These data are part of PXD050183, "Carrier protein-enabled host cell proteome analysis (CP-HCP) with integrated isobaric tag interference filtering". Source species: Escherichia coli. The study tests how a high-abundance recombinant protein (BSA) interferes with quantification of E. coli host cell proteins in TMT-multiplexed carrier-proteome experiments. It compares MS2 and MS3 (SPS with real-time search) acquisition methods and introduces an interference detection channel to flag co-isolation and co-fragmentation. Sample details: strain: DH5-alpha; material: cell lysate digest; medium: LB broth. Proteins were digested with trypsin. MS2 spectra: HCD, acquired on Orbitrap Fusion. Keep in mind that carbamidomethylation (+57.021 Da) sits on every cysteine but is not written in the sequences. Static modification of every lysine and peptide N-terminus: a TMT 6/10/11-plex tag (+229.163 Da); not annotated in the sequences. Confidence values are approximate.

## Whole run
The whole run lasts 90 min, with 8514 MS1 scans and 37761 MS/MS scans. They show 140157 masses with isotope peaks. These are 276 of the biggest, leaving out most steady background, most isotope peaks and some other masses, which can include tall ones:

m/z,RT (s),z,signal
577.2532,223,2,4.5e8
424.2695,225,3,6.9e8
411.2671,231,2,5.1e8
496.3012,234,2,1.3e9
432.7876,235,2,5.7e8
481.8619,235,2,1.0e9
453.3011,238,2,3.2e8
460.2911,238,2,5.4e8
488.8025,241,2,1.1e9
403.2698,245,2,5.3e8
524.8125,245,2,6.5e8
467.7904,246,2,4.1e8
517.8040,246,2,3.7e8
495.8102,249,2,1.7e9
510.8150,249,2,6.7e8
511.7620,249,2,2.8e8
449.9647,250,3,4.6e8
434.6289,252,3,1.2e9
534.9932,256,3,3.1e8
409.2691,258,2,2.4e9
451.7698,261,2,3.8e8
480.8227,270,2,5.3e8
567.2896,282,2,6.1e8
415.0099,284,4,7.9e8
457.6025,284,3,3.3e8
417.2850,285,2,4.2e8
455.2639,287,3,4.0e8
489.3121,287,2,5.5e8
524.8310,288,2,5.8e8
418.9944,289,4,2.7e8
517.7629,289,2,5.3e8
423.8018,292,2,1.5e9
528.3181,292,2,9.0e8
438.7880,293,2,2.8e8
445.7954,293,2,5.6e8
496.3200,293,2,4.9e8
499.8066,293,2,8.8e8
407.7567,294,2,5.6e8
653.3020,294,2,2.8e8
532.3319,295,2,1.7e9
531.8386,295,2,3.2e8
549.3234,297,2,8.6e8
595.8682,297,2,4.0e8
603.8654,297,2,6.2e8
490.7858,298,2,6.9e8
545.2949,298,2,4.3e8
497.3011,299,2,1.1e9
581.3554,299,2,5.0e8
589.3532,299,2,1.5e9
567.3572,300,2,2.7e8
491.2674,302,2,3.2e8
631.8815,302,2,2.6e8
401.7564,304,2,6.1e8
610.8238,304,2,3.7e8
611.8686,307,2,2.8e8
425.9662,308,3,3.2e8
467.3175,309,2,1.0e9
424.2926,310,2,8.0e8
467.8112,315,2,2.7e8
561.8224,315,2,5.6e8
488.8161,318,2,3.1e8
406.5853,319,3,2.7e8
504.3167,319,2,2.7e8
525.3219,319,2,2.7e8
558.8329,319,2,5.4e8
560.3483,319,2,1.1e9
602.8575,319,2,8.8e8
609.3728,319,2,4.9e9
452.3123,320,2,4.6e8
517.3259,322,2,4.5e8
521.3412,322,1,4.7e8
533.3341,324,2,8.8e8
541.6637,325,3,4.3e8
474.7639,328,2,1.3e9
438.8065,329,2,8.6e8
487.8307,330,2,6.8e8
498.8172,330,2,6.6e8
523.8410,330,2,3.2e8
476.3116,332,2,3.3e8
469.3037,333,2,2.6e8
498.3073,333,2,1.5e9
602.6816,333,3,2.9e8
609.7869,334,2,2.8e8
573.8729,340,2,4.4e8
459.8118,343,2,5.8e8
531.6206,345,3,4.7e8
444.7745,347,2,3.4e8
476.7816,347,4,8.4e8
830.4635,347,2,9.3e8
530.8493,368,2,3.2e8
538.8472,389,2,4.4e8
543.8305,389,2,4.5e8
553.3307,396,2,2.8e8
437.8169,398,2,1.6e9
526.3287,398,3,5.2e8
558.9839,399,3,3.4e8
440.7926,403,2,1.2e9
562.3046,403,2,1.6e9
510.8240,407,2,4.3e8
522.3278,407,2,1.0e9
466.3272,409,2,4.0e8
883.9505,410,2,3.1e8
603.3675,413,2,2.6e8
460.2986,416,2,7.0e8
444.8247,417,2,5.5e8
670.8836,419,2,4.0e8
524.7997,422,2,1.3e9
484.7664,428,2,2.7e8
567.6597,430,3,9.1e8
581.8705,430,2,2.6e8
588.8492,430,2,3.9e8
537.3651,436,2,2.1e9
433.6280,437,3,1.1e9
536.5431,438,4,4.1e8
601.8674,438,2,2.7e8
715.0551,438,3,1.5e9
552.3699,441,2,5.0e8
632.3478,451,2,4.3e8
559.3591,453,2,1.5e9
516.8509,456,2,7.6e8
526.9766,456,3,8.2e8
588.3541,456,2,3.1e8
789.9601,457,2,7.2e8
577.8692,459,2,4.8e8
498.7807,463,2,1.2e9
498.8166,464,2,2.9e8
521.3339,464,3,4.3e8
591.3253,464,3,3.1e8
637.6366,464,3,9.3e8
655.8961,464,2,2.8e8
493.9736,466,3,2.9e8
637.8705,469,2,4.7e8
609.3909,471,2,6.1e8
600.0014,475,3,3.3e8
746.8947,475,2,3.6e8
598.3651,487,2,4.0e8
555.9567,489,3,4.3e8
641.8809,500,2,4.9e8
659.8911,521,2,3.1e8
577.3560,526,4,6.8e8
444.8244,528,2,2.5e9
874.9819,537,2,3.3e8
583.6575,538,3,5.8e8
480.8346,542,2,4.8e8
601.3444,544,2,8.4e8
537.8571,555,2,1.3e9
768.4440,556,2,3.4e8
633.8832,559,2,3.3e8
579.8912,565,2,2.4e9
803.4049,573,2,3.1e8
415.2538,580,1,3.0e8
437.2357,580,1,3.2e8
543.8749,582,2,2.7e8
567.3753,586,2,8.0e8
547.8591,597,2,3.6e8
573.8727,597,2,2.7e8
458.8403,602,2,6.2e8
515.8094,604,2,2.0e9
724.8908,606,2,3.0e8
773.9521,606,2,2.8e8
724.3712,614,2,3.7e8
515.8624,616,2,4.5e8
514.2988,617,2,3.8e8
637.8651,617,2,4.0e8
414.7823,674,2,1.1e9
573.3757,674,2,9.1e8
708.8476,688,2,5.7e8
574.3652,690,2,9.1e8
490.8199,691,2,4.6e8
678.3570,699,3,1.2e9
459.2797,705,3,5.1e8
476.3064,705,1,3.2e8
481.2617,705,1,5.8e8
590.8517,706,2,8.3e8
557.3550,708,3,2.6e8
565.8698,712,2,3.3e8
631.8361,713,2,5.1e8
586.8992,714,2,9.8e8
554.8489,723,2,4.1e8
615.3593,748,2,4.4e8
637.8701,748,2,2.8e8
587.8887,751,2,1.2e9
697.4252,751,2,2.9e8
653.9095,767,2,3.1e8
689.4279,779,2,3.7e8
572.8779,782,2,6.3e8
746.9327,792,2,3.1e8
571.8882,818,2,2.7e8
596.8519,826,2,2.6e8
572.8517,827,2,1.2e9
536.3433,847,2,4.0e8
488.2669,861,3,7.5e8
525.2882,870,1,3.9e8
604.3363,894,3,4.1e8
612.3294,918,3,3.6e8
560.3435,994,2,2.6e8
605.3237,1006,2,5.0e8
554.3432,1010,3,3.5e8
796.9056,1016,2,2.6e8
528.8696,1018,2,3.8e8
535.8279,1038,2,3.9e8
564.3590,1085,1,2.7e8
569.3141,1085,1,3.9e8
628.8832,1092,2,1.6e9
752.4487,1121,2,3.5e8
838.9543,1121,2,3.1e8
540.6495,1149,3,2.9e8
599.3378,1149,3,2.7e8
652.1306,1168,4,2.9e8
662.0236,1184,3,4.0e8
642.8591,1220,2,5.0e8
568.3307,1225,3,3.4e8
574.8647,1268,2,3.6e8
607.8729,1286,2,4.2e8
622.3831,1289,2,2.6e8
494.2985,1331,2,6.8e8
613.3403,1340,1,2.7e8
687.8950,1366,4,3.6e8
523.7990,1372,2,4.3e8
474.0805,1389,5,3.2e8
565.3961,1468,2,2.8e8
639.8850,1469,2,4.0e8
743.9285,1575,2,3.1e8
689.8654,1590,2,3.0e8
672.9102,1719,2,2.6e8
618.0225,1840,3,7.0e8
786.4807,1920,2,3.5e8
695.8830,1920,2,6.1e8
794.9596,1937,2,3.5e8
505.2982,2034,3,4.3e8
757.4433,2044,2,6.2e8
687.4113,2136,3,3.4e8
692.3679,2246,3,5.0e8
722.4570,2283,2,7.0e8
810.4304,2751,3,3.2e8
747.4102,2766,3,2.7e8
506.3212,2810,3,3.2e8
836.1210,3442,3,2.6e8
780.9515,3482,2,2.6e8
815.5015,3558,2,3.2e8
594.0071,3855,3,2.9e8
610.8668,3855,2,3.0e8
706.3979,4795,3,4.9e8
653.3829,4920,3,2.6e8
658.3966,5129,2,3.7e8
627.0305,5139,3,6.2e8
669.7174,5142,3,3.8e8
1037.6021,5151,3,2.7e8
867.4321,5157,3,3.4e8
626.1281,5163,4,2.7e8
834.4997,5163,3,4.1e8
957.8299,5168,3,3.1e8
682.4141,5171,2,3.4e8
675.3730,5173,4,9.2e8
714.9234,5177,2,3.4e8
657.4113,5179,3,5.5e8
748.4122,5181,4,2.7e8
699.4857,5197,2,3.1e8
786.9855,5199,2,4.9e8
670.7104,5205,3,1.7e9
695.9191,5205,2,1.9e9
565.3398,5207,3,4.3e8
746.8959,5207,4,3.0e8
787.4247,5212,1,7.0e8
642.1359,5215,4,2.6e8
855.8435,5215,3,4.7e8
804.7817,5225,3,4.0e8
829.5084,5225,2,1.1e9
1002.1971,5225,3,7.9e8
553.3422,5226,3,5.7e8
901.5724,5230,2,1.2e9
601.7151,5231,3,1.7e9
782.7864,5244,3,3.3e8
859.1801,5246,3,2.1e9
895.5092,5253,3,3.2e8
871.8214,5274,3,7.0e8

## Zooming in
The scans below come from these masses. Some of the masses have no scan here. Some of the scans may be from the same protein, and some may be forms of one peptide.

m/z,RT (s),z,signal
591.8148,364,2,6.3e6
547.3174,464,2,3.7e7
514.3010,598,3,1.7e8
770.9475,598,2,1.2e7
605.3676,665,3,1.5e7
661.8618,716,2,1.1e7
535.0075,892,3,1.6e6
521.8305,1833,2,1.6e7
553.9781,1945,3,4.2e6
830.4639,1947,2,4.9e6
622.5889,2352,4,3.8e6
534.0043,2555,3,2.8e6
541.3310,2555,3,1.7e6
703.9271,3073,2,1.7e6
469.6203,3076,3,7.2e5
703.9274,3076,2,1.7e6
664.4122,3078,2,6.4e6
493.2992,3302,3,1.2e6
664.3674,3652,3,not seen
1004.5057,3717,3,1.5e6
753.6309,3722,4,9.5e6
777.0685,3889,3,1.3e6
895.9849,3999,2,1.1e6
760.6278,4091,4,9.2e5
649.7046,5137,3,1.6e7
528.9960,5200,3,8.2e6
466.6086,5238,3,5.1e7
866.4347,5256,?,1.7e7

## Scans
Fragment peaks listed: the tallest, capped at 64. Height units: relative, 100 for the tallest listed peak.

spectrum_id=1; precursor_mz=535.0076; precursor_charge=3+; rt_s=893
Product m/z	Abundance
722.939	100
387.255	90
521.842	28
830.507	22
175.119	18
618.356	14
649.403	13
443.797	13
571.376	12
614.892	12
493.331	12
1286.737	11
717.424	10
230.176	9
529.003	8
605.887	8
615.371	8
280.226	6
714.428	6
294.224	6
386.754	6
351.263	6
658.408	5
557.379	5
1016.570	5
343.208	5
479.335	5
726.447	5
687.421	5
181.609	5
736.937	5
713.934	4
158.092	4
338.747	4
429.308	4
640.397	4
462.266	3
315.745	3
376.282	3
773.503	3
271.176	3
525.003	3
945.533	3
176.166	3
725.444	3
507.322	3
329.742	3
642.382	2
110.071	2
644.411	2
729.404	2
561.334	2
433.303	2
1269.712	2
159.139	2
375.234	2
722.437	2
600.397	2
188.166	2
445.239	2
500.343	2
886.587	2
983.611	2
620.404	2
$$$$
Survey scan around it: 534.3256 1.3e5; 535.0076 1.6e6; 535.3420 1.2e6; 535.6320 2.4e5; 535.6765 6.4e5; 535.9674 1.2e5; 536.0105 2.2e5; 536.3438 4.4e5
Explained peaks:
y1	175.119
y3	375.234
y4	462.266
y5	561.334
y6	618.356
y7	717.424
y8	830.507
y9	945.533
y10	1016.570
b1^2	294.224
b2^2	329.742
b3	773.503
b3^2	387.255
b4	886.587
b4^2	443.797
b5^2	493.331
b6^2	521.842
b7^2	571.376
b8^2	614.892
b9^2	658.408
y1-17	158.092
y2-17	271.176
y4-17	445.239
b8-18^2	605.887
b9-18^2	649.403
p-18^3	529.003
Putative IDs:
1. KADIVGVSSLR [confident, 99%]
From: Trk system potassium uptake protein TrkA (trkA, P0AGJ0)

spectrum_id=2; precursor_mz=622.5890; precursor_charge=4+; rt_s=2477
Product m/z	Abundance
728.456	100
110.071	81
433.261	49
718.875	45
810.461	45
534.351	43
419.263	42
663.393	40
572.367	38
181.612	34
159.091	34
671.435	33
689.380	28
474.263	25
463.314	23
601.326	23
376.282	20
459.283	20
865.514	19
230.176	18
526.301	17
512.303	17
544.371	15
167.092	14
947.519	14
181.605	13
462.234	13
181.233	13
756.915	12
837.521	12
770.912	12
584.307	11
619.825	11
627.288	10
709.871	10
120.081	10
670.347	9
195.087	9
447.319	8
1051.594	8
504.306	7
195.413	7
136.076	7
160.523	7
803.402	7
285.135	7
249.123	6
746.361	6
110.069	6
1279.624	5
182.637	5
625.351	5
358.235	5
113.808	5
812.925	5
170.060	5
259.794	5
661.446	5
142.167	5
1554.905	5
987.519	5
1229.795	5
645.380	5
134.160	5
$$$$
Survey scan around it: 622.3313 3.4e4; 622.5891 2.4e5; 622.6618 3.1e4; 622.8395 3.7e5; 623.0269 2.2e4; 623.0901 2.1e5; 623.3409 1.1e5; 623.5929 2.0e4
Explained peaks:
y1	376.282
y2	463.314
y3	534.351
y4	663.393
y5	810.461
y6	947.519
y6^2	474.263
y8^2	584.307
y9^2	619.825
y10^2	670.347
y11^2	718.875
b2	358.235
b3	459.283
b4	572.367
b5	671.435
b6	728.456
b7	865.514
b7^2	433.261
b8	1051.594
b8^2	526.301
b10^2	625.351
b12^2	689.380
b13^2	770.912
y4-18	645.380
y11-18^2	709.871
y12-17^2	803.402
a4	544.371
a7	837.521
internal GH-28	167.092
internal GH	195.087
internal HF	285.135
internal PTAGYH	627.288
H immonium	110.071
F immonium	120.081
Y immonium	136.076
W immonium	159.091
Putative IDs:
1. GATIVGHWPTAGYHFEASK [confident, 99%]
From: Flavodoxin 1 (fldA, P61951)

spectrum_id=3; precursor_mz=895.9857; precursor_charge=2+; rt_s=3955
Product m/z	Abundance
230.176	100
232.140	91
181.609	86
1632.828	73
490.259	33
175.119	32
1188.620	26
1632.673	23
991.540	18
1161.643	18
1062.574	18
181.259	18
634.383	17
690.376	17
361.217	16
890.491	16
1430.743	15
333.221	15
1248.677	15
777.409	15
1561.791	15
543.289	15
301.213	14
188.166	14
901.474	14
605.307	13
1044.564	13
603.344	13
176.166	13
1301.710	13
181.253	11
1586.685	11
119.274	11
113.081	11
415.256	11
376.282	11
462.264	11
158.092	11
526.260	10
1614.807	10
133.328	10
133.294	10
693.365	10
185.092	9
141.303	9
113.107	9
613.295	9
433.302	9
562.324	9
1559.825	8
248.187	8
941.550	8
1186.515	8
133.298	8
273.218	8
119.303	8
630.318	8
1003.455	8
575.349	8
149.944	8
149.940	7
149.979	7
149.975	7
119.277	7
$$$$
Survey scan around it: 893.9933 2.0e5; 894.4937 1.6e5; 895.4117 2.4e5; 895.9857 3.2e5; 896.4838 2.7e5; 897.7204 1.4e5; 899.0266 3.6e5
Explained peaks:
y1	175.119
y2	232.140
y5	543.289
y6	630.318
y9	901.474
y12	1188.620
y13	1301.710
y14	1430.743
b1	361.217
b2	490.259
b3	603.344
b4	690.376
b5	777.409
b6	890.491
b7	991.540
b8	1062.574
b9	1161.643
b10	1248.677
b13	1559.825
y1-17	158.092
y5-17	526.260
y6-17	613.295
b8-18	1044.564
a1	333.221
a2	462.264
a3	575.349
internal SP	185.092
Putative IDs:
1. MELSSLTAVSPVDGR [confident, 99%]
From: Adenylosuccinate lyase (purB, P0AB89)

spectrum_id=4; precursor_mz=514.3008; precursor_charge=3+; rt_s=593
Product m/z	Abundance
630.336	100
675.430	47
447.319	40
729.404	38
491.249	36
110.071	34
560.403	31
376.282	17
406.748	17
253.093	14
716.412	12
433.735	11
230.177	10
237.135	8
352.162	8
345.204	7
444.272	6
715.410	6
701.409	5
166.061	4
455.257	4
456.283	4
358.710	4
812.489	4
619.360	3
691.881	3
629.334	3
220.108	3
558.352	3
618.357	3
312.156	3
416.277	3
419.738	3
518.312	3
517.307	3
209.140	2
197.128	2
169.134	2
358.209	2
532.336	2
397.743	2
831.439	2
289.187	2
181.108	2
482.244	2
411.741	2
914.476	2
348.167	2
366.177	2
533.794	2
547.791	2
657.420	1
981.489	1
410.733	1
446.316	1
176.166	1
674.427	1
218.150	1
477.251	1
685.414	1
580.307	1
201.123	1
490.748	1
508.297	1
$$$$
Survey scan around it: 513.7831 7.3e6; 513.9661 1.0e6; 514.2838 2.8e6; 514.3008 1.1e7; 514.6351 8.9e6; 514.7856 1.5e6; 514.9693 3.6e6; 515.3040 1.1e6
Explained peaks:
y1	376.282
y2	447.319
y3	560.403
y4	675.430
y5	812.489
y5^2	406.748
y6^2	456.283
b1	345.204
b2	444.272
b4	630.336
b5	729.404
b6^2	433.735
b7	981.489
b7^2	491.249
b8^2	547.791
y4-18	657.420
y5-18^2	397.743
b7-18^2	482.244
a2	416.277
a5	701.409
p-18^3	508.297
internal VH-28	209.140
internal VH	237.135
internal HD	253.093
internal DVH	352.162
internal HDI	366.177
H immonium	110.071
Putative IDs:
1. DVADVHDIAK [confident, 99%]
From: Flavodoxin 1 (fldA, P61951)

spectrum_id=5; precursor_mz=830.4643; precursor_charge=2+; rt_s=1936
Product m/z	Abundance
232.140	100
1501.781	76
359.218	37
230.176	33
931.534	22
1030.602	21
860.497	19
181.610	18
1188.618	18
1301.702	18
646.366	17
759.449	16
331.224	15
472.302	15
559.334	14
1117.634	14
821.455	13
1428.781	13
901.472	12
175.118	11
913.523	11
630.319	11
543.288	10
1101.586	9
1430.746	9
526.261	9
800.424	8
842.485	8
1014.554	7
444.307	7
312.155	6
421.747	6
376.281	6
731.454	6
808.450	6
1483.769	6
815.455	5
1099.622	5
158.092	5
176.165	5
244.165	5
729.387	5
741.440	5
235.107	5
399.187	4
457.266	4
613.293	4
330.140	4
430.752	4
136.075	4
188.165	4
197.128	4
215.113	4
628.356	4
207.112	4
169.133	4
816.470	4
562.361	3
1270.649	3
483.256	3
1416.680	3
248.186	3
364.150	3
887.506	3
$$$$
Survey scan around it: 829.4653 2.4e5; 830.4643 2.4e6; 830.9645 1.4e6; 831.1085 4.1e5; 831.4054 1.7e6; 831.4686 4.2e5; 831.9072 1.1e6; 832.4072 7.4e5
Compared with scan 3, this peptide measures about 131.04 Da lighter. Shared peaks include that scan's y1, y2, y5, y6, y9, y12 and y13. Shifted by that mass: scan 3's b3 to 472.302 (b2 here), b4 to 559.334 (b3 here), b5 to 646.366 (b4 here), b6 to 759.449 (b5 here), b7 to 860.497 (b6 here).
Explained peaks:
y1	175.118
y2	232.140
y5	543.288
y6	630.319
y7	729.387
y8	800.424
y9	901.472
y10	1014.554
y11	1101.586
y12	1188.618
y13	1301.702
b2	472.302
b3	559.334
b4	646.366
b5	759.449
b6	860.497
b7	931.534
b8	1030.602
b9	1117.634
b12	1428.781
y1-17	158.092
y2-17	215.113
y3-17	330.140
y5-17	526.261
y6-17	613.293
b4-18	628.356
b5-18	741.440
b6-18	842.485
b7-18	913.523
b9-18	1099.622
a2	444.307
a5	731.454
p-18^2	821.455
internal PV-28	169.133
internal PV	197.128
internal PVD	312.155
internal SPVD	399.187
Putative IDs:
1. ELSSLTAVSPVDGR [confident, 99%]
From: Adenylosuccinate lyase (purB, P0AB89)

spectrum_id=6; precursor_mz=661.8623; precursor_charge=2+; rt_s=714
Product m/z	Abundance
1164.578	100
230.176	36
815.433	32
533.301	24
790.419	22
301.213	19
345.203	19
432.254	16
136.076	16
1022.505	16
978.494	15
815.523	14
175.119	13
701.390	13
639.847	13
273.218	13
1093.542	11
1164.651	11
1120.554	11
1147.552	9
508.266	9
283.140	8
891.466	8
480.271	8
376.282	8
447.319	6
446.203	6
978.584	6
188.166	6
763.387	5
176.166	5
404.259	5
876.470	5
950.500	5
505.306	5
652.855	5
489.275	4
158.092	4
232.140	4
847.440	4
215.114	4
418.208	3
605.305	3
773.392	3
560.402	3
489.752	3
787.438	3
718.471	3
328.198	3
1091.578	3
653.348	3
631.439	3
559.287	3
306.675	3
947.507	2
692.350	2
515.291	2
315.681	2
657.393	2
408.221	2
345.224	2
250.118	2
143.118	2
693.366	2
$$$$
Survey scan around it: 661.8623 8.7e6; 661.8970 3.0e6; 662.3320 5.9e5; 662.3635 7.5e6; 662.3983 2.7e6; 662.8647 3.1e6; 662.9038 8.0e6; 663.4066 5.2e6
Explained peaks:
y1	175.119
y2	232.140
y3	345.224
y6	693.366
y7	790.419
y8	891.466
y9	1022.505
b2	432.254
b3	533.301
b5	701.390
b6	815.433
b7	978.494
b8	1091.578
y1-17	158.092
y2-17	215.114
y3-17	328.198
y5-17	605.305
y7-17	773.392
b3-18	515.291
a2	404.259
a3	505.306
a6	787.438
a7	950.500
p-18^2	652.855
p-17^2	653.348
internal PAN	283.140
internal PANY	446.203
internal PANYI	559.287
Y immonium	136.076
Putative IDs:
1. AMTPANYIGR [confident, 99%]
From: Adenylosuccinate lyase (purB, P0AB89)

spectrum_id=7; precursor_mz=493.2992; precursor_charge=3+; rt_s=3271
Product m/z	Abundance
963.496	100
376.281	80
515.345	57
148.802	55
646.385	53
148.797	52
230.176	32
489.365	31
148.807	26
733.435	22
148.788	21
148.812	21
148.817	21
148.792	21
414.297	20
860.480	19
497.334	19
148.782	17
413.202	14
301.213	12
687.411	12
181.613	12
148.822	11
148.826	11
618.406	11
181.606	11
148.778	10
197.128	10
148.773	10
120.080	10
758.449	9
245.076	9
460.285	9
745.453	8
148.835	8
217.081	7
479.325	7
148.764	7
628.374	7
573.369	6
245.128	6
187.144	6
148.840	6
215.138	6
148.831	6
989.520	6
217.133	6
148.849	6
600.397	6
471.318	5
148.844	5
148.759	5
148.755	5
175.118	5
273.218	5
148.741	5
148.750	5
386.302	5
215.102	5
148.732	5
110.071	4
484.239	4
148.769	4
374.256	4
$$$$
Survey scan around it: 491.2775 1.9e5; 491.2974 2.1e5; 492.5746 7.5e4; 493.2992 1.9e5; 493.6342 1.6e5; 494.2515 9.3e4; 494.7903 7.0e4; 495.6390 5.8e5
Explained peaks:
y1	376.281
y2	489.365
y3	618.406
y4	733.435
b1	301.213
b2	414.297
b3	515.345
b4	646.385
b5	745.453
b6	860.480
b7	989.520
y3-18	600.397
b3-18	497.334
b4-18	628.374
a1	273.218
a2	386.302
Putative IDs:
1. AITMVDELK [confident, 99%]
From: Adenylosuccinate lyase (purB, P0AB89)

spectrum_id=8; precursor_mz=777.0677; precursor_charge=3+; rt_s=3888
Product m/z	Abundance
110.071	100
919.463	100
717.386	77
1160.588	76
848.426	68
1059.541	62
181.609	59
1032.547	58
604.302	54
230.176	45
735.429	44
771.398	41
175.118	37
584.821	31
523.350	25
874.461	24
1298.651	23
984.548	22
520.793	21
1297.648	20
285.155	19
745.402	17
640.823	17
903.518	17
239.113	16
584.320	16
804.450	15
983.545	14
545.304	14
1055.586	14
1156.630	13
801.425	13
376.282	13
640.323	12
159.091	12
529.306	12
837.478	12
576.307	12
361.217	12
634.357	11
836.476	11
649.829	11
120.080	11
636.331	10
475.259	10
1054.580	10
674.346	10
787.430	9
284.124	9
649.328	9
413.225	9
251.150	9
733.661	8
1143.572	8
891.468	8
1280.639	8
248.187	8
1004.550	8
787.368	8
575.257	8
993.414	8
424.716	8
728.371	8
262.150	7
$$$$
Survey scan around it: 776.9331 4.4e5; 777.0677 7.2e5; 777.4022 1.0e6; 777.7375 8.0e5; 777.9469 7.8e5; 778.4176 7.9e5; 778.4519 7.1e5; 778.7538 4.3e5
Explained peaks:
y1	175.118
y4	545.304
y5	674.346
y6	787.430
y7	874.461
y9	1059.541
y10	1160.588
y11	1297.648
y11^2	649.328
b1	361.217
b2	475.259
b3	604.302
b4	717.386
b5	848.426
b6	919.463
b7	1032.547
b11^2	728.371
y10-17	1143.572
y11-17	1280.639
y11-18^2	640.323
y11-17^2	640.823
a3	576.307
a6	891.468
a7	1004.550
p-17^3	771.398
internal HT	239.113
internal LH	251.150
H immonium	110.071
y11^2 M+1	649.829
y11 M+1	1298.651
Putative IDs:
1. MNELMALHTGQSLEQIER [confident, 99%]
From: ATP-dependent Clp protease proteolytic subunit (clpP, P0A6G9)

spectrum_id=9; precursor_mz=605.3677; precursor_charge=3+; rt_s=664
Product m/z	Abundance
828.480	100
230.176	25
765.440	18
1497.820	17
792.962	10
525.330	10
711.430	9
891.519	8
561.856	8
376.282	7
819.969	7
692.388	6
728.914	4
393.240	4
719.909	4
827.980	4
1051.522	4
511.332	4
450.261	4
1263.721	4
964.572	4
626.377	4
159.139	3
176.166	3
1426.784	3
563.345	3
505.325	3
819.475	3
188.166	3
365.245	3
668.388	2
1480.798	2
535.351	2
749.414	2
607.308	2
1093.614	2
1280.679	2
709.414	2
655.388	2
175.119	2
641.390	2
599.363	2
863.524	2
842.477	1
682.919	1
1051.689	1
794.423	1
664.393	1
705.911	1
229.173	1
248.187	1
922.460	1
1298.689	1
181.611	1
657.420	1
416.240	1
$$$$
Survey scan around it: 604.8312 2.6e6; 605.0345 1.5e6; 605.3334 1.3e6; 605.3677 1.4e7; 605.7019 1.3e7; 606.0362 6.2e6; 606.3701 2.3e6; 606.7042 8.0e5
Explained peaks:
y1	376.282
y2	505.325
y3	668.388
y4	765.440
y5^2	561.856
y6^2	626.377
y7^2	682.919
y8^2	711.430
b1	393.240
b2	450.261
b3	563.345
b4	692.388
b5^2	525.330
b7^2	655.388
b8^2	719.909
a1	365.245
a3	535.351
a4	664.393
p-18^3	599.363
internal GIEK	657.420
Putative IDs:
1. YGIEKPYEK [confident, 99%]
From: Adenylosuccinate lyase (purB, P0AB89)

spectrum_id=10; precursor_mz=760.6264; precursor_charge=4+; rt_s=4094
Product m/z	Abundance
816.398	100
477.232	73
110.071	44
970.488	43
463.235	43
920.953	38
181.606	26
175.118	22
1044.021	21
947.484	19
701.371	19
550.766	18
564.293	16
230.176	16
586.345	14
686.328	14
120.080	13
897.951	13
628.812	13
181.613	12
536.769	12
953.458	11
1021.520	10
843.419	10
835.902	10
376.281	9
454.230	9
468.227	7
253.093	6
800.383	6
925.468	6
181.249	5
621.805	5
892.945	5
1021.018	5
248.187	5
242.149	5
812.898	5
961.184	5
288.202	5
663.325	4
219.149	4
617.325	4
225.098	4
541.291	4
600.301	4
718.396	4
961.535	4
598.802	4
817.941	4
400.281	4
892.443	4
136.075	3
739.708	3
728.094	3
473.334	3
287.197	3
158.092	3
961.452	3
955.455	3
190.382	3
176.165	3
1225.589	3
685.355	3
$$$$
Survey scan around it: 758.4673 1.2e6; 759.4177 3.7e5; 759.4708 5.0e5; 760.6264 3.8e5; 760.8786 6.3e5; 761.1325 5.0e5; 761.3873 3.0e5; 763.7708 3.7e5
Explained peaks:
y1	175.118
y5	617.325
y7	843.419
y9^2	564.293
y10^2	621.805
y11^2	686.328
y13^2	800.383
y14^2	835.902
y15^2	892.443
y16^2	920.953
y17^2	970.488
y18^2	1044.021
b2	400.281
b4	586.345
b5	701.371
b6	816.398
b7	953.458
b7^2	477.232
b8^2	550.766
b9^2	600.301
b10^2	628.812
b11^2	685.355
y1-17	158.092
y10-17	1225.589
b7-18^2	468.227
internal DH-28	225.098
internal GLA	242.149
internal DH	253.093
H immonium	110.071
F immonium	120.080
y15^2 M+1	892.945
Putative IDs:
1. GLADDDHFVGLAIDEDRQPELT[+27.9949]AER [fairly confident, 85%]
2. something unlisted [doubtful, 15%]
From: Flavodoxin 1 (fldA, P61951)

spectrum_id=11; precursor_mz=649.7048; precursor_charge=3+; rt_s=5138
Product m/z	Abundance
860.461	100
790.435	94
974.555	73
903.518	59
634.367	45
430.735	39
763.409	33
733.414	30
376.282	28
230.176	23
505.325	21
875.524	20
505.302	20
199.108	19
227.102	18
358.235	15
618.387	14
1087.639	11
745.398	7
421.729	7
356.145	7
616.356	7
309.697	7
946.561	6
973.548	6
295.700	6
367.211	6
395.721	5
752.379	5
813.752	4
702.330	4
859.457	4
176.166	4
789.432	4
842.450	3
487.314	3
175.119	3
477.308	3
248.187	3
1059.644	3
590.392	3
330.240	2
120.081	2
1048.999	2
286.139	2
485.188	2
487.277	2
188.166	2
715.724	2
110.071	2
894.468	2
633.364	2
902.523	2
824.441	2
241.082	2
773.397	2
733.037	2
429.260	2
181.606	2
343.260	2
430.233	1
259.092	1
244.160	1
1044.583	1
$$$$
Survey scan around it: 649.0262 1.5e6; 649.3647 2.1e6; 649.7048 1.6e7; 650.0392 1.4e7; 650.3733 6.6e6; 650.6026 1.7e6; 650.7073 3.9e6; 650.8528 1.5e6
Explained peaks:
y1	376.282
y2	505.325
y3	634.367
y4	763.409
y5	860.461
y5^2	430.735
y6	973.548
y6^2	487.277
y7	1044.583
b1	358.235
b2	505.302
b3	618.387
b4	733.414
b5	790.435
b6	903.518
b7	974.555
b8	1087.639
y2-18	487.314
y2-18^2	244.160
y3-18	616.356
y4-18	745.398
y5-18	842.450
y5-18^2	421.729
a1	330.240
a2	477.308
a3	590.392
a6	875.524
a7	946.561
a8	1059.644
internal PE-28	199.108
internal PE	227.102
internal EE-18	241.082
internal EE	259.092
internal IDG	286.139
internal PEE	356.145
internal PEEE	485.188
F immonium	120.081
Putative IDs:
1. QFIDGLALPEEEK [confident, 99%]
From: Adenylosuccinate lyase (purB, P0AB89)

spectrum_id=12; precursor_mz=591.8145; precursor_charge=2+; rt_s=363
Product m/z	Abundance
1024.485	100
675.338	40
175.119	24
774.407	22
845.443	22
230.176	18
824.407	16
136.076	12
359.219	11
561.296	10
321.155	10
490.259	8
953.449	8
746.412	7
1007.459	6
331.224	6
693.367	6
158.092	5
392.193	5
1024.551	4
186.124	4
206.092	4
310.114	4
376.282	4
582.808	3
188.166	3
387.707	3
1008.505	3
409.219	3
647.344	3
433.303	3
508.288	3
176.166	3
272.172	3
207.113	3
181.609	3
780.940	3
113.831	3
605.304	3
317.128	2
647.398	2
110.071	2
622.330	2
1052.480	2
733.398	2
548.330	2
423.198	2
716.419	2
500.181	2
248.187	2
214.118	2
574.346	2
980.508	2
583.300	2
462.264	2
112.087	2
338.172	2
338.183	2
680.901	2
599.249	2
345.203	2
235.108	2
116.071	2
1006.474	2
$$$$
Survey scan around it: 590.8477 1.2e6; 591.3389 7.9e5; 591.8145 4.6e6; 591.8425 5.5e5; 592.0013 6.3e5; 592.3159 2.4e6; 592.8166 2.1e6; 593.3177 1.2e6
Explained peaks:
y1	175.119
y2	338.183
y3	409.219
y4	508.288
y5	622.330
y6	693.367
y7	824.407
b1	359.219
b2	490.259
b3	561.296
b4	675.338
b5	774.407
b6	845.443
b7	1008.505
y1-17	158.092
y2-17	321.155
y3-17	392.193
y5-17	605.304
a1	331.224
a2	462.264
a4	647.344
a5	746.412
a7	980.508
p-18^2	582.808
p-17^2	583.300
internal NV-28	186.124
internal AY-28	207.113
internal NV	214.118
internal AY	235.108
internal MAN	317.128
R-17 immonium	112.087
Y immonium	136.076
Putative IDs:
1. EMANVAYR [confident, 99%]
From: Adenylosuccinate lyase (purB, P0AB89)

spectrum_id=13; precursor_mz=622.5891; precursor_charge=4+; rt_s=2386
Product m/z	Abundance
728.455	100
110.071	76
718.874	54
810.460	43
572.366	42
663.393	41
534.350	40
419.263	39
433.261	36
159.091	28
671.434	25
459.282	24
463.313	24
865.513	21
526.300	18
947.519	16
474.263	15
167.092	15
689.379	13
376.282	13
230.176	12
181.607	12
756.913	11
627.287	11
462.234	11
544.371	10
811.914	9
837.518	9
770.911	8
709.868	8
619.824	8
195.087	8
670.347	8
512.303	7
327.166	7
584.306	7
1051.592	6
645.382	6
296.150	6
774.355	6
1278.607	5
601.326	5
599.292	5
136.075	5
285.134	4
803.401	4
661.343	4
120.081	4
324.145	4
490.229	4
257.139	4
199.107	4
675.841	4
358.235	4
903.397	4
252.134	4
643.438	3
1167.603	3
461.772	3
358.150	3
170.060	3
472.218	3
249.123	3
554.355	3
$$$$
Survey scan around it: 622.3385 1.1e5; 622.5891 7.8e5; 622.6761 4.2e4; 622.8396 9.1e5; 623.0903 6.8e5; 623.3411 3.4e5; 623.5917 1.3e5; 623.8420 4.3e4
The same precursor as scan 2, but 2 min earlier. Shared peaks include that scan's y4, y5, y6, y6^2, y8^2, y9^2, y10^2 and y11^2.
Explained peaks:
y1	376.282
y2	463.313
y3	534.350
y4	663.393
y5	810.460
y6	947.519
y6^2	474.263
y8	1167.603
y8^2	584.306
y9^2	619.824
y10^2	670.347
y11^2	718.874
y12^2	811.914
b2	358.235
b3	459.282
b4	572.366
b5	671.434
b6	728.455
b7	865.513
b7^2	433.261
b8	1051.592
b8^2	526.300
b12^2	689.379
b13^2	770.911
y4-18	645.382
y10-18^2	661.343
y11-18^2	709.868
y12-17^2	803.401
b4-18	554.355
a4	544.371
a5	643.438
a7	837.518
internal GH-28	167.092
internal GH	195.087
internal PT	199.107
internal HF-28	257.139
internal HF	285.134
internal HW-28	296.150
internal HW	324.145
internal PTAG	327.166
internal GYH	358.150
internal PTAGY	490.229
internal PTAGYH	627.287
H immonium	110.071
F immonium	120.081
Y immonium	136.075
W immonium	159.091
Putative IDs:
1. GATIVGHWPTAGYHFEASK [confident, 99%]
From: Flavodoxin 1 (fldA, P61951)

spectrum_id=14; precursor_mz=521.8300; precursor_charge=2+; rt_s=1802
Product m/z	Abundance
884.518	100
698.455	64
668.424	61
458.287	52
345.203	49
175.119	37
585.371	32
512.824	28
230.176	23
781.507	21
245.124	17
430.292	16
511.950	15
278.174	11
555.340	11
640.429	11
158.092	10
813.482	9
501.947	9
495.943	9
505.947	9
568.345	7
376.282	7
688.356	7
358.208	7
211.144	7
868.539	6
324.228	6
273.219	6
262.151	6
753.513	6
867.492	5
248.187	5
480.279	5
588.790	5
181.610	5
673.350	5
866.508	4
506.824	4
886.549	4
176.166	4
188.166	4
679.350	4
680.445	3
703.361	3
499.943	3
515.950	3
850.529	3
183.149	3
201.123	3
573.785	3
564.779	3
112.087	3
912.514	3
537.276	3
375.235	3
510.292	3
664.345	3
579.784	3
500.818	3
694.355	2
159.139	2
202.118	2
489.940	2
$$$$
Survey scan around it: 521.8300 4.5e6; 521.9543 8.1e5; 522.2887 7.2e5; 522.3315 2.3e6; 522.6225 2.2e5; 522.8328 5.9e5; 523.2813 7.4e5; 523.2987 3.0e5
Explained peaks:
y1	175.119
y2	262.151
y3	375.235
y5	585.371
y6	698.455
b1	345.203
b2	458.287
b3	555.340
b4	668.424
b5	781.507
b6	868.539
y1-17	158.092
y2-17	245.124
y3-17	358.208
y5-17	568.345
y6-18	680.445
b6-18	850.529
a2	430.292
a4	640.429
a5	753.513
p-18^2	512.824
internal IP-28	183.149
internal LS	201.123
internal IP	211.144
internal IPL	324.228
R-17 immonium	112.087
Putative IDs:
1. DIPLLSR [confident, 98%]
From: Adenylosuccinate lyase (purB, P0AB89)

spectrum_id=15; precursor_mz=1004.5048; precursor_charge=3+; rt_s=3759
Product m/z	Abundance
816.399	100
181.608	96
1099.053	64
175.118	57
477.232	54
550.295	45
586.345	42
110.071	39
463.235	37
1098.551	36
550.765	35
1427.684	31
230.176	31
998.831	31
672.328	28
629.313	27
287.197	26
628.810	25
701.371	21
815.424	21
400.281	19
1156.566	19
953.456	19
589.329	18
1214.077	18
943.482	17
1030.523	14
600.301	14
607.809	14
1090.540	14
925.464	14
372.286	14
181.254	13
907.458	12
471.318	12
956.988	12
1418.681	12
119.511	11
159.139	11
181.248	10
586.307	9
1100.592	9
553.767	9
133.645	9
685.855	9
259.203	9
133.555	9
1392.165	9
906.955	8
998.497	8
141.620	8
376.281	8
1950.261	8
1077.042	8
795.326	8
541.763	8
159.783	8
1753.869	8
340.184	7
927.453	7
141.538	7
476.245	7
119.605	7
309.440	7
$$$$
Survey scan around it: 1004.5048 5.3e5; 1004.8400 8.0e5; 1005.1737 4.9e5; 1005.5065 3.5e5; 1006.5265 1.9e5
Compared with scan 10, the neutral mass is about 27.98 Da lighter. Shared peaks include scan 10's b5, b6, b7, b7^2, b8^2, b9^2, b10^2 and y1. Shifted by that mass, divided by the ion's charge: scan 10's y5 to 589.329, y7 to 815.424, y9^2 to 550.295, y10^2 to 607.809, y11^2 to 672.328.
Explained peaks:
y1	175.118
y4	476.245
y5	589.329
y7	815.424
y8	943.482
y9^2	550.295
y10^2	607.809
y11^2	672.328
y16^2	906.955
y19^2	1098.551
b1	287.197
b2	400.281
b3	471.318
b4	586.345
b5	701.371
b6	816.399
b7	953.456
b7^2	477.232
b8^2	550.765
b9^2	600.301
b10^2	628.810
b18^2	1099.053
y8-18	925.464
y8-18^2	463.235
b8-18^2	541.763
b18-17^2	1090.540
a2	372.286
p-18^3	998.497
p-17^3	998.831
internal PEL	340.184
H immonium	110.071
b10^2 M+1	629.313
y16^2 M+1	907.458
Putative IDs:
1. GLADDDHFVGLAIDEDRQPELTAER [confident, 99%]
From: Flavodoxin 1 (fldA, P61951)

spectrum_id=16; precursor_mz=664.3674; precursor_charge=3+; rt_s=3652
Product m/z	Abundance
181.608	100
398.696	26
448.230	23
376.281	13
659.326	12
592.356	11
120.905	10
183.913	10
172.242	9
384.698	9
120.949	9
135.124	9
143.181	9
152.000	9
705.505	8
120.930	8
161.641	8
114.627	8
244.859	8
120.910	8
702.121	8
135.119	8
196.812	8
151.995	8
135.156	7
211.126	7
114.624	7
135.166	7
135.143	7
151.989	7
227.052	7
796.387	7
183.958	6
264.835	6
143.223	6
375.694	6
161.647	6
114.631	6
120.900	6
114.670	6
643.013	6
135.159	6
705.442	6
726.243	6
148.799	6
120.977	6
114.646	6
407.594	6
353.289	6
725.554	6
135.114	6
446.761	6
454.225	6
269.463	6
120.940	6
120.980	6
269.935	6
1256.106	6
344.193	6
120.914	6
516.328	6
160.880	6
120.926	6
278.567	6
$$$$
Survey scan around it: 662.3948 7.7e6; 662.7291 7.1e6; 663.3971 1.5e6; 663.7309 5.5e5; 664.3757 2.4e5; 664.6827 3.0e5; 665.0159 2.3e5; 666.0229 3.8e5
Explained peaks:
y1	376.281
y3	592.356
y4	705.442
b4	659.326
b5	796.387
b5^2	398.696
b6^2	448.230
Putative IDs:
1. EQGDHVIMFLTDK [confident, 99%]
From: Trk system potassium uptake protein TrkA (trkA, P0AGJ0)

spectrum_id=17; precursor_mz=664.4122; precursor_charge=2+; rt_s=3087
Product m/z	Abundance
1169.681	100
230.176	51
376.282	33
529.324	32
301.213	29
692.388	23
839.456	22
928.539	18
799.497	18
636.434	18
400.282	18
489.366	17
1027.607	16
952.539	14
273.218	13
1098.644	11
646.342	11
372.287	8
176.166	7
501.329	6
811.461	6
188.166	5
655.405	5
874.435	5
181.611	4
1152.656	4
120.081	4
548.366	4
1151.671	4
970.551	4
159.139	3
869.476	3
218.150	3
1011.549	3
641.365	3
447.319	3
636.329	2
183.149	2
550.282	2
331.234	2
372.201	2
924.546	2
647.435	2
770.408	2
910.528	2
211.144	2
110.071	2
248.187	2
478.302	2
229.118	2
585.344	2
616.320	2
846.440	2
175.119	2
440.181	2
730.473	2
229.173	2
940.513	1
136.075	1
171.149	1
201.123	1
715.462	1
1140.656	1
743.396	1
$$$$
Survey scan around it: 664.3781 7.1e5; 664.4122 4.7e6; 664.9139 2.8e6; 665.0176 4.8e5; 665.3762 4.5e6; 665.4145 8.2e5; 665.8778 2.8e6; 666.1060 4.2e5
Explained peaks:
y1	376.282
y2	489.366
y3	636.434
y4	799.497
y5	928.539
y6	1027.607
b1	301.213
b2	400.282
b3	529.324
b4	692.388
b5	839.456
b6	952.539
y5-18	910.528
a1	273.218
a2	372.287
a3	501.329
a5	811.461
a6	924.546
p-18^2	655.405
F immonium	120.081
Y immonium	136.075
Putative IDs:
1. AVEYFLK [confident, 99%]
From: Adenylosuccinate lyase (purB, P0AB89)

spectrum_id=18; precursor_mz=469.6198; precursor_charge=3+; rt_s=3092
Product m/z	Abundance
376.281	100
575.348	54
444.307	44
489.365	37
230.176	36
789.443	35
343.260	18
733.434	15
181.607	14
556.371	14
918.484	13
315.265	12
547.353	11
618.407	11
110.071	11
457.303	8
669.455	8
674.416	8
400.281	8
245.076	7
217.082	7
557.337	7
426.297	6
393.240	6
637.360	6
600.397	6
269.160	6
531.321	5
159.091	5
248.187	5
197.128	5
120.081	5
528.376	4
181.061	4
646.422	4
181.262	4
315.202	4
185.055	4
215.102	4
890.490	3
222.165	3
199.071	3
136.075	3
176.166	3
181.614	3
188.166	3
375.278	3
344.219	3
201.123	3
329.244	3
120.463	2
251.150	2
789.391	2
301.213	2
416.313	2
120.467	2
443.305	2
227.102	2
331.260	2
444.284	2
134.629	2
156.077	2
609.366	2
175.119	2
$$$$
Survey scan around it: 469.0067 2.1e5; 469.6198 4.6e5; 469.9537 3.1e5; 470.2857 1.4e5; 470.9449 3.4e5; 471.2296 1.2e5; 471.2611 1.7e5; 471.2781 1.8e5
Relative to scan 7, the neutral mass is about 71.04 Da lighter. Recurring here: that scan's y1, y2, y3 and y4. Shifted by that mass: that scan's b2 to 343.260 (b1 here), b3 to 444.307 (b2 here), b4 to 575.348 (b3 here), b5 to 674.416 (b4 here), b6 to 789.443 (b5 here).
Explained peaks:
y1	376.281
y2	489.365
y3	618.407
y4	733.434
b1	343.260
b2	444.307
b3	575.348
b4	674.416
b5	789.443
b6	918.484
y3-18	600.397
b2-18	426.297
b3-18	557.337
a1	315.265
a2	416.313
a3	547.353
a4	646.422
a6	890.490
internal DE-28	217.082
internal DE	245.076
Putative IDs:
1. ITMVDELK [confident, 99%]
From: Adenylosuccinate lyase (purB, P0AB89)

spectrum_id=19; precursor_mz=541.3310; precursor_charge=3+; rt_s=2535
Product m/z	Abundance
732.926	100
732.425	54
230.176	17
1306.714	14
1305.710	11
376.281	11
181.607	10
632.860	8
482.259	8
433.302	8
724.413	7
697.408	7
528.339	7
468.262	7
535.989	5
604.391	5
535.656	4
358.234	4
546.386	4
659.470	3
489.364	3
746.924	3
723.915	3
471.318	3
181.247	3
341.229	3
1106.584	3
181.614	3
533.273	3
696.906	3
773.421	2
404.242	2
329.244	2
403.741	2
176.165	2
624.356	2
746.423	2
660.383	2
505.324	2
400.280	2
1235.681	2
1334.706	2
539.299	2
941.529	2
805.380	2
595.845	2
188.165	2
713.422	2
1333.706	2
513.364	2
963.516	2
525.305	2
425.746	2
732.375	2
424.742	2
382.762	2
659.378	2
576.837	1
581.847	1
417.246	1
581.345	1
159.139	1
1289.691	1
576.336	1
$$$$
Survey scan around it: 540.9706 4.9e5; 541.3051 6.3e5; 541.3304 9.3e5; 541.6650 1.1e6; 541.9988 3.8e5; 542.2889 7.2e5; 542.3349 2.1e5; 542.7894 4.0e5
Explained peaks:
y1	376.281
y2	433.302
y3	546.386
y4	659.470
y8^2	576.336
b1	358.234
b2	471.318
b4	713.422
b6	963.516
p-17^3	535.656
p-17^3 M+1	535.989
y8^2 M+1	576.837
Putative IDs:
1. QLNQVEILGK with a sodium ion in place of a proton (+21.982 Da) (unlocalised) [tentative, 40%]
2. something unlisted [tentative, 60%]
From: Adenylosuccinate lyase (purB, P0AB89), if the peptide is right

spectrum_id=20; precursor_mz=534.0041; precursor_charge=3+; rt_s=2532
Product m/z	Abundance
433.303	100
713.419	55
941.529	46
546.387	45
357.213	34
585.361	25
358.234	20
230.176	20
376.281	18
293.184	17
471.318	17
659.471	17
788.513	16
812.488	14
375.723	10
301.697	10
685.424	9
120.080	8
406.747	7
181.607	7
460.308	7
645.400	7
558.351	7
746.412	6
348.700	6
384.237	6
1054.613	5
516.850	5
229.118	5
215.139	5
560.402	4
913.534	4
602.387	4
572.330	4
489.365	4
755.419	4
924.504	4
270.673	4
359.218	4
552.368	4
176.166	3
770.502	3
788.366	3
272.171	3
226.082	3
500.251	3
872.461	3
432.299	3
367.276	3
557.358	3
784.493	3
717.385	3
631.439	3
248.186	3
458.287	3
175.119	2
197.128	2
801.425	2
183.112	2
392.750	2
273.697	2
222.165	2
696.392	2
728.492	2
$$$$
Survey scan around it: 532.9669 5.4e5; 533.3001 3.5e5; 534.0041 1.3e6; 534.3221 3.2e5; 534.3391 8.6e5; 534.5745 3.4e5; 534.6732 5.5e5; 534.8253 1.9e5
Explained peaks:
y1	376.281
y2	433.303
y3	546.387
y3^2	273.697
y4	659.471
y5	788.513
b1	358.234
b2	471.318
b3	585.361
b4	713.419
b5	812.488
b6	941.529
b7	1054.613
y5-18	770.502
b4-17	696.392
b6-17	924.504
a3	557.358
a4	685.424
a5	784.493
a6	913.534
Putative IDs:
1. QLNQVEILGK [confident, 99%]
From: Adenylosuccinate lyase (purB, P0AB89)

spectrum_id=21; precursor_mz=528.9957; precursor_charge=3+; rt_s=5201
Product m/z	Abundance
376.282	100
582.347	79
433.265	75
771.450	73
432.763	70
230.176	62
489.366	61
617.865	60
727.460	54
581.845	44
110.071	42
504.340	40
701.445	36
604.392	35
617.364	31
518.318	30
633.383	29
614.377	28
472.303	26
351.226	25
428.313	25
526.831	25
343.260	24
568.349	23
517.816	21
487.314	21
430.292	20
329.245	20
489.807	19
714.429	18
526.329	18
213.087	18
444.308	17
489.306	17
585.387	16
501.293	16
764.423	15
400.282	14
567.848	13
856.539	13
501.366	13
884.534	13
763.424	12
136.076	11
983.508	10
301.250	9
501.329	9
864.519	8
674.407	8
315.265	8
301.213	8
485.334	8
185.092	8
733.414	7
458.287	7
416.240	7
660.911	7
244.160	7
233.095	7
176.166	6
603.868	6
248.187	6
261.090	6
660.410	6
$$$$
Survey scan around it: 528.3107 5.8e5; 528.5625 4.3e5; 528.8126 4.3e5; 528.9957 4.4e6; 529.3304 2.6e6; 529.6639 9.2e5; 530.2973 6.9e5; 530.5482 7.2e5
Explained peaks:
y1	376.282
y2	489.366
b2	400.282
b5	763.424
b7	983.508
Y immonium	136.076
Putative IDs:
1. GIFSEYGLLK [doubtful, 35%]
2. something unlisted [leaning, 65%]
From: Adenylosuccinate lyase (purB, P0AB89), if the peptide is right

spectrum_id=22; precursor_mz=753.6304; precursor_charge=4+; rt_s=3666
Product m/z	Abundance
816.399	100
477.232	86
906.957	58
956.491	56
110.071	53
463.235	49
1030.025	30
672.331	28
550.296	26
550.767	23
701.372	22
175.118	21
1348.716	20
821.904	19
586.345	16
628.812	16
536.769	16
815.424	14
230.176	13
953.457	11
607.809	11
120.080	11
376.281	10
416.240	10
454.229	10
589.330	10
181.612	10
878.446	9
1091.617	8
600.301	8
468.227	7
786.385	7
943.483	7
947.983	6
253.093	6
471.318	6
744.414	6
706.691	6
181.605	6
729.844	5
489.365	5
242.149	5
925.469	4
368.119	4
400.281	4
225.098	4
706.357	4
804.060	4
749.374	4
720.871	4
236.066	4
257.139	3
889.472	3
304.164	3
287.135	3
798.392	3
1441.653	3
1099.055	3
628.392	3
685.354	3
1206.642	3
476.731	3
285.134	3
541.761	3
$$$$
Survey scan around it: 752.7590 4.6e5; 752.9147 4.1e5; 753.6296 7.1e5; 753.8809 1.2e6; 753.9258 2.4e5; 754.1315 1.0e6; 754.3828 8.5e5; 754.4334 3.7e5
The same neutral mass as scan 15, in a different charge state, but 2 min earlier. The peaks in common include that scan's y1, y5, y7, y8, y9^2, y10^2, y11^2 and y16^2.
Explained peaks:
y1	175.118
y2	304.164
y5	589.330
y7	815.424
y8	943.483
y9^2	550.296
y10^2	607.809
y11^2	672.331
y12^2	729.844
y13^2	786.385
y14^2	821.904
y15^2	878.446
y16^2	906.957
y17^2	956.491
y18^2	1030.025
b2	400.281
b3	471.318
b4	586.345
b5	701.372
b6	816.399
b7	953.457
b7^2	477.232
b8^2	550.767
b9^2	600.301
b10^2	628.812
b11^2	685.354
b12^2	720.871
b18^2	1099.055
y2-17	287.135
y8-18	925.469
y8-18^2	463.235
y12-17	1441.653
y17-17^2	947.983
b6-18	798.392
b7-18^2	468.227
b8-18^2	541.761
p-17^4	749.374
internal DH-28	225.098
internal GLA	242.149
internal DH	253.093
internal HF-28	257.139
internal HF	285.134
internal DDH	368.119
H immonium	110.071
F immonium	120.080
Putative IDs:
1. GLADDDHFVGLAIDEDRQPELTAER [confident, 99%]
From: Flavodoxin 1 (fldA, P61951)

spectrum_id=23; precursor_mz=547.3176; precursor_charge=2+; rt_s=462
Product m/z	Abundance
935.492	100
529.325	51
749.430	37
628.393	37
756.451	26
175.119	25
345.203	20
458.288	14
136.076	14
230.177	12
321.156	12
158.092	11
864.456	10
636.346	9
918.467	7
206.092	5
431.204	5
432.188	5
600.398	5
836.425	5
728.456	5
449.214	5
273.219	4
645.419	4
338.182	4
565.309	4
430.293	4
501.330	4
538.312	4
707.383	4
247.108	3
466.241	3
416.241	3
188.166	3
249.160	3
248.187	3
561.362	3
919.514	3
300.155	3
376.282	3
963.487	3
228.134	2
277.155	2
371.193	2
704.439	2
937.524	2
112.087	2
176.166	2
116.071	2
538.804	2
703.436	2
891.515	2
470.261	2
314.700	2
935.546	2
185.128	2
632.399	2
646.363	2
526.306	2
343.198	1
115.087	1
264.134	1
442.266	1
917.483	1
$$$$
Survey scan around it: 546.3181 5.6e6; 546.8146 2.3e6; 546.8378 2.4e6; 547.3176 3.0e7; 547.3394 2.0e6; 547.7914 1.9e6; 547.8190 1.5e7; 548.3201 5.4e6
Explained peaks:
y1	175.119
y2	338.182
y3	466.241
y4	565.309
y5	636.346
y6	749.430
b1	345.203
b2	458.288
b3	529.325
b4	628.393
b5	756.451
b6	919.514
y1-17	158.092
y2-17	321.156
y3-17	449.214
a2	430.293
a3	501.330
a4	600.398
a5	728.456
a6	891.515
p-18^2	538.312
p-17^2	538.804
internal LA	185.128
internal VQ	228.134
R-17 immonium	112.087
Y immonium	136.076
Putative IDs:
1. DLAVQYR [confident, 99%]
From: Adenylosuccinate lyase (purB, P0AB89)

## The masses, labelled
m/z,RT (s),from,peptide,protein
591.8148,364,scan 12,EMANVAYR,purB
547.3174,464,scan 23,DLAVQYR,purB
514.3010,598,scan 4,DVADVHDIAK,fldA
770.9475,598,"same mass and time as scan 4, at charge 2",DVADVHDIAK,fldA
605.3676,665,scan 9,YGIEKPYEK,purB
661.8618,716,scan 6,AMTPANYIGR,purB
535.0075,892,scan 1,KADIVGVSSLR,trkA
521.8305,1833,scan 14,DIPLLSR,purB
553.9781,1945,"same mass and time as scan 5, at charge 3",ELSSLTAVSPVDGR,purB
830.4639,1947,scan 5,ELSSLTAVSPVDGR,purB
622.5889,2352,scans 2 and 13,GATIVGHWPTAGYHFEASK,fldA
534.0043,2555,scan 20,QLNQVEILGK,purB
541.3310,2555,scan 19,"QLNQVEILGK, carrying a sodium ion in place of a proton (+21.982 Da) at an undetermined site (only a guess)","purB, if the peptide is right"
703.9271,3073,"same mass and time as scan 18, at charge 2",ITMVDELK,purB
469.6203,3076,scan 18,ITMVDELK,purB
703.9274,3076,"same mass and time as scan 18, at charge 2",ITMVDELK,purB
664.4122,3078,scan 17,AVEYFLK,purB
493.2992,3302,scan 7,AITMVDELK,purB
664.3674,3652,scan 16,EQGDHVIMFLTDK,trkA
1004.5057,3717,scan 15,GLADDDHFVGLAIDEDRQPELTAER,fldA
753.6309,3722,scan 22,GLADDDHFVGLAIDEDRQPELTAER,fldA
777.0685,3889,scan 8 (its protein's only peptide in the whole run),MNELMALHTGQSLEQIER,clpP (rests on one peptide)
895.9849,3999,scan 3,MELSSLTAVSPVDGR,purB
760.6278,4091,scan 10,GLADDDHFVGLAIDEDRQPELT[+27.9949]AER,fldA
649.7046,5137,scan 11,QFIDGLALPEEEK,purB
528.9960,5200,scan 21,GIFSEYGLLK (only a guess),"purB, if the peptide is right"
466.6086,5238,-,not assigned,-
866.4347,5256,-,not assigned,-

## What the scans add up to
- Scans 1 and 16: 2 peptides of Trk system potassium uptake protein TrkA (trkA, P0AGJ0). These scans cover residues 364-374 and 429-441 of its 458 residues.
- Scans 2, 4, 10, 13, 15 and 22: 3 peptides of Flavodoxin 1 (fldA, P61951). These scans cover residues 29-38 and 113-156 of its 176 residues.
- Scans 3, 5, 6, 7, 9, 11, 12, 14, 17, 18, 20 and 23: 12 peptides of Adenylosuccinate lyase (purB, P0AB89). These scans cover residues 1-15, 95-101, 156-169, 183-190, 197-206, 396-404, 421-433 and 438-456 of its 456 residues. Scans 19 and 21 may belong here too.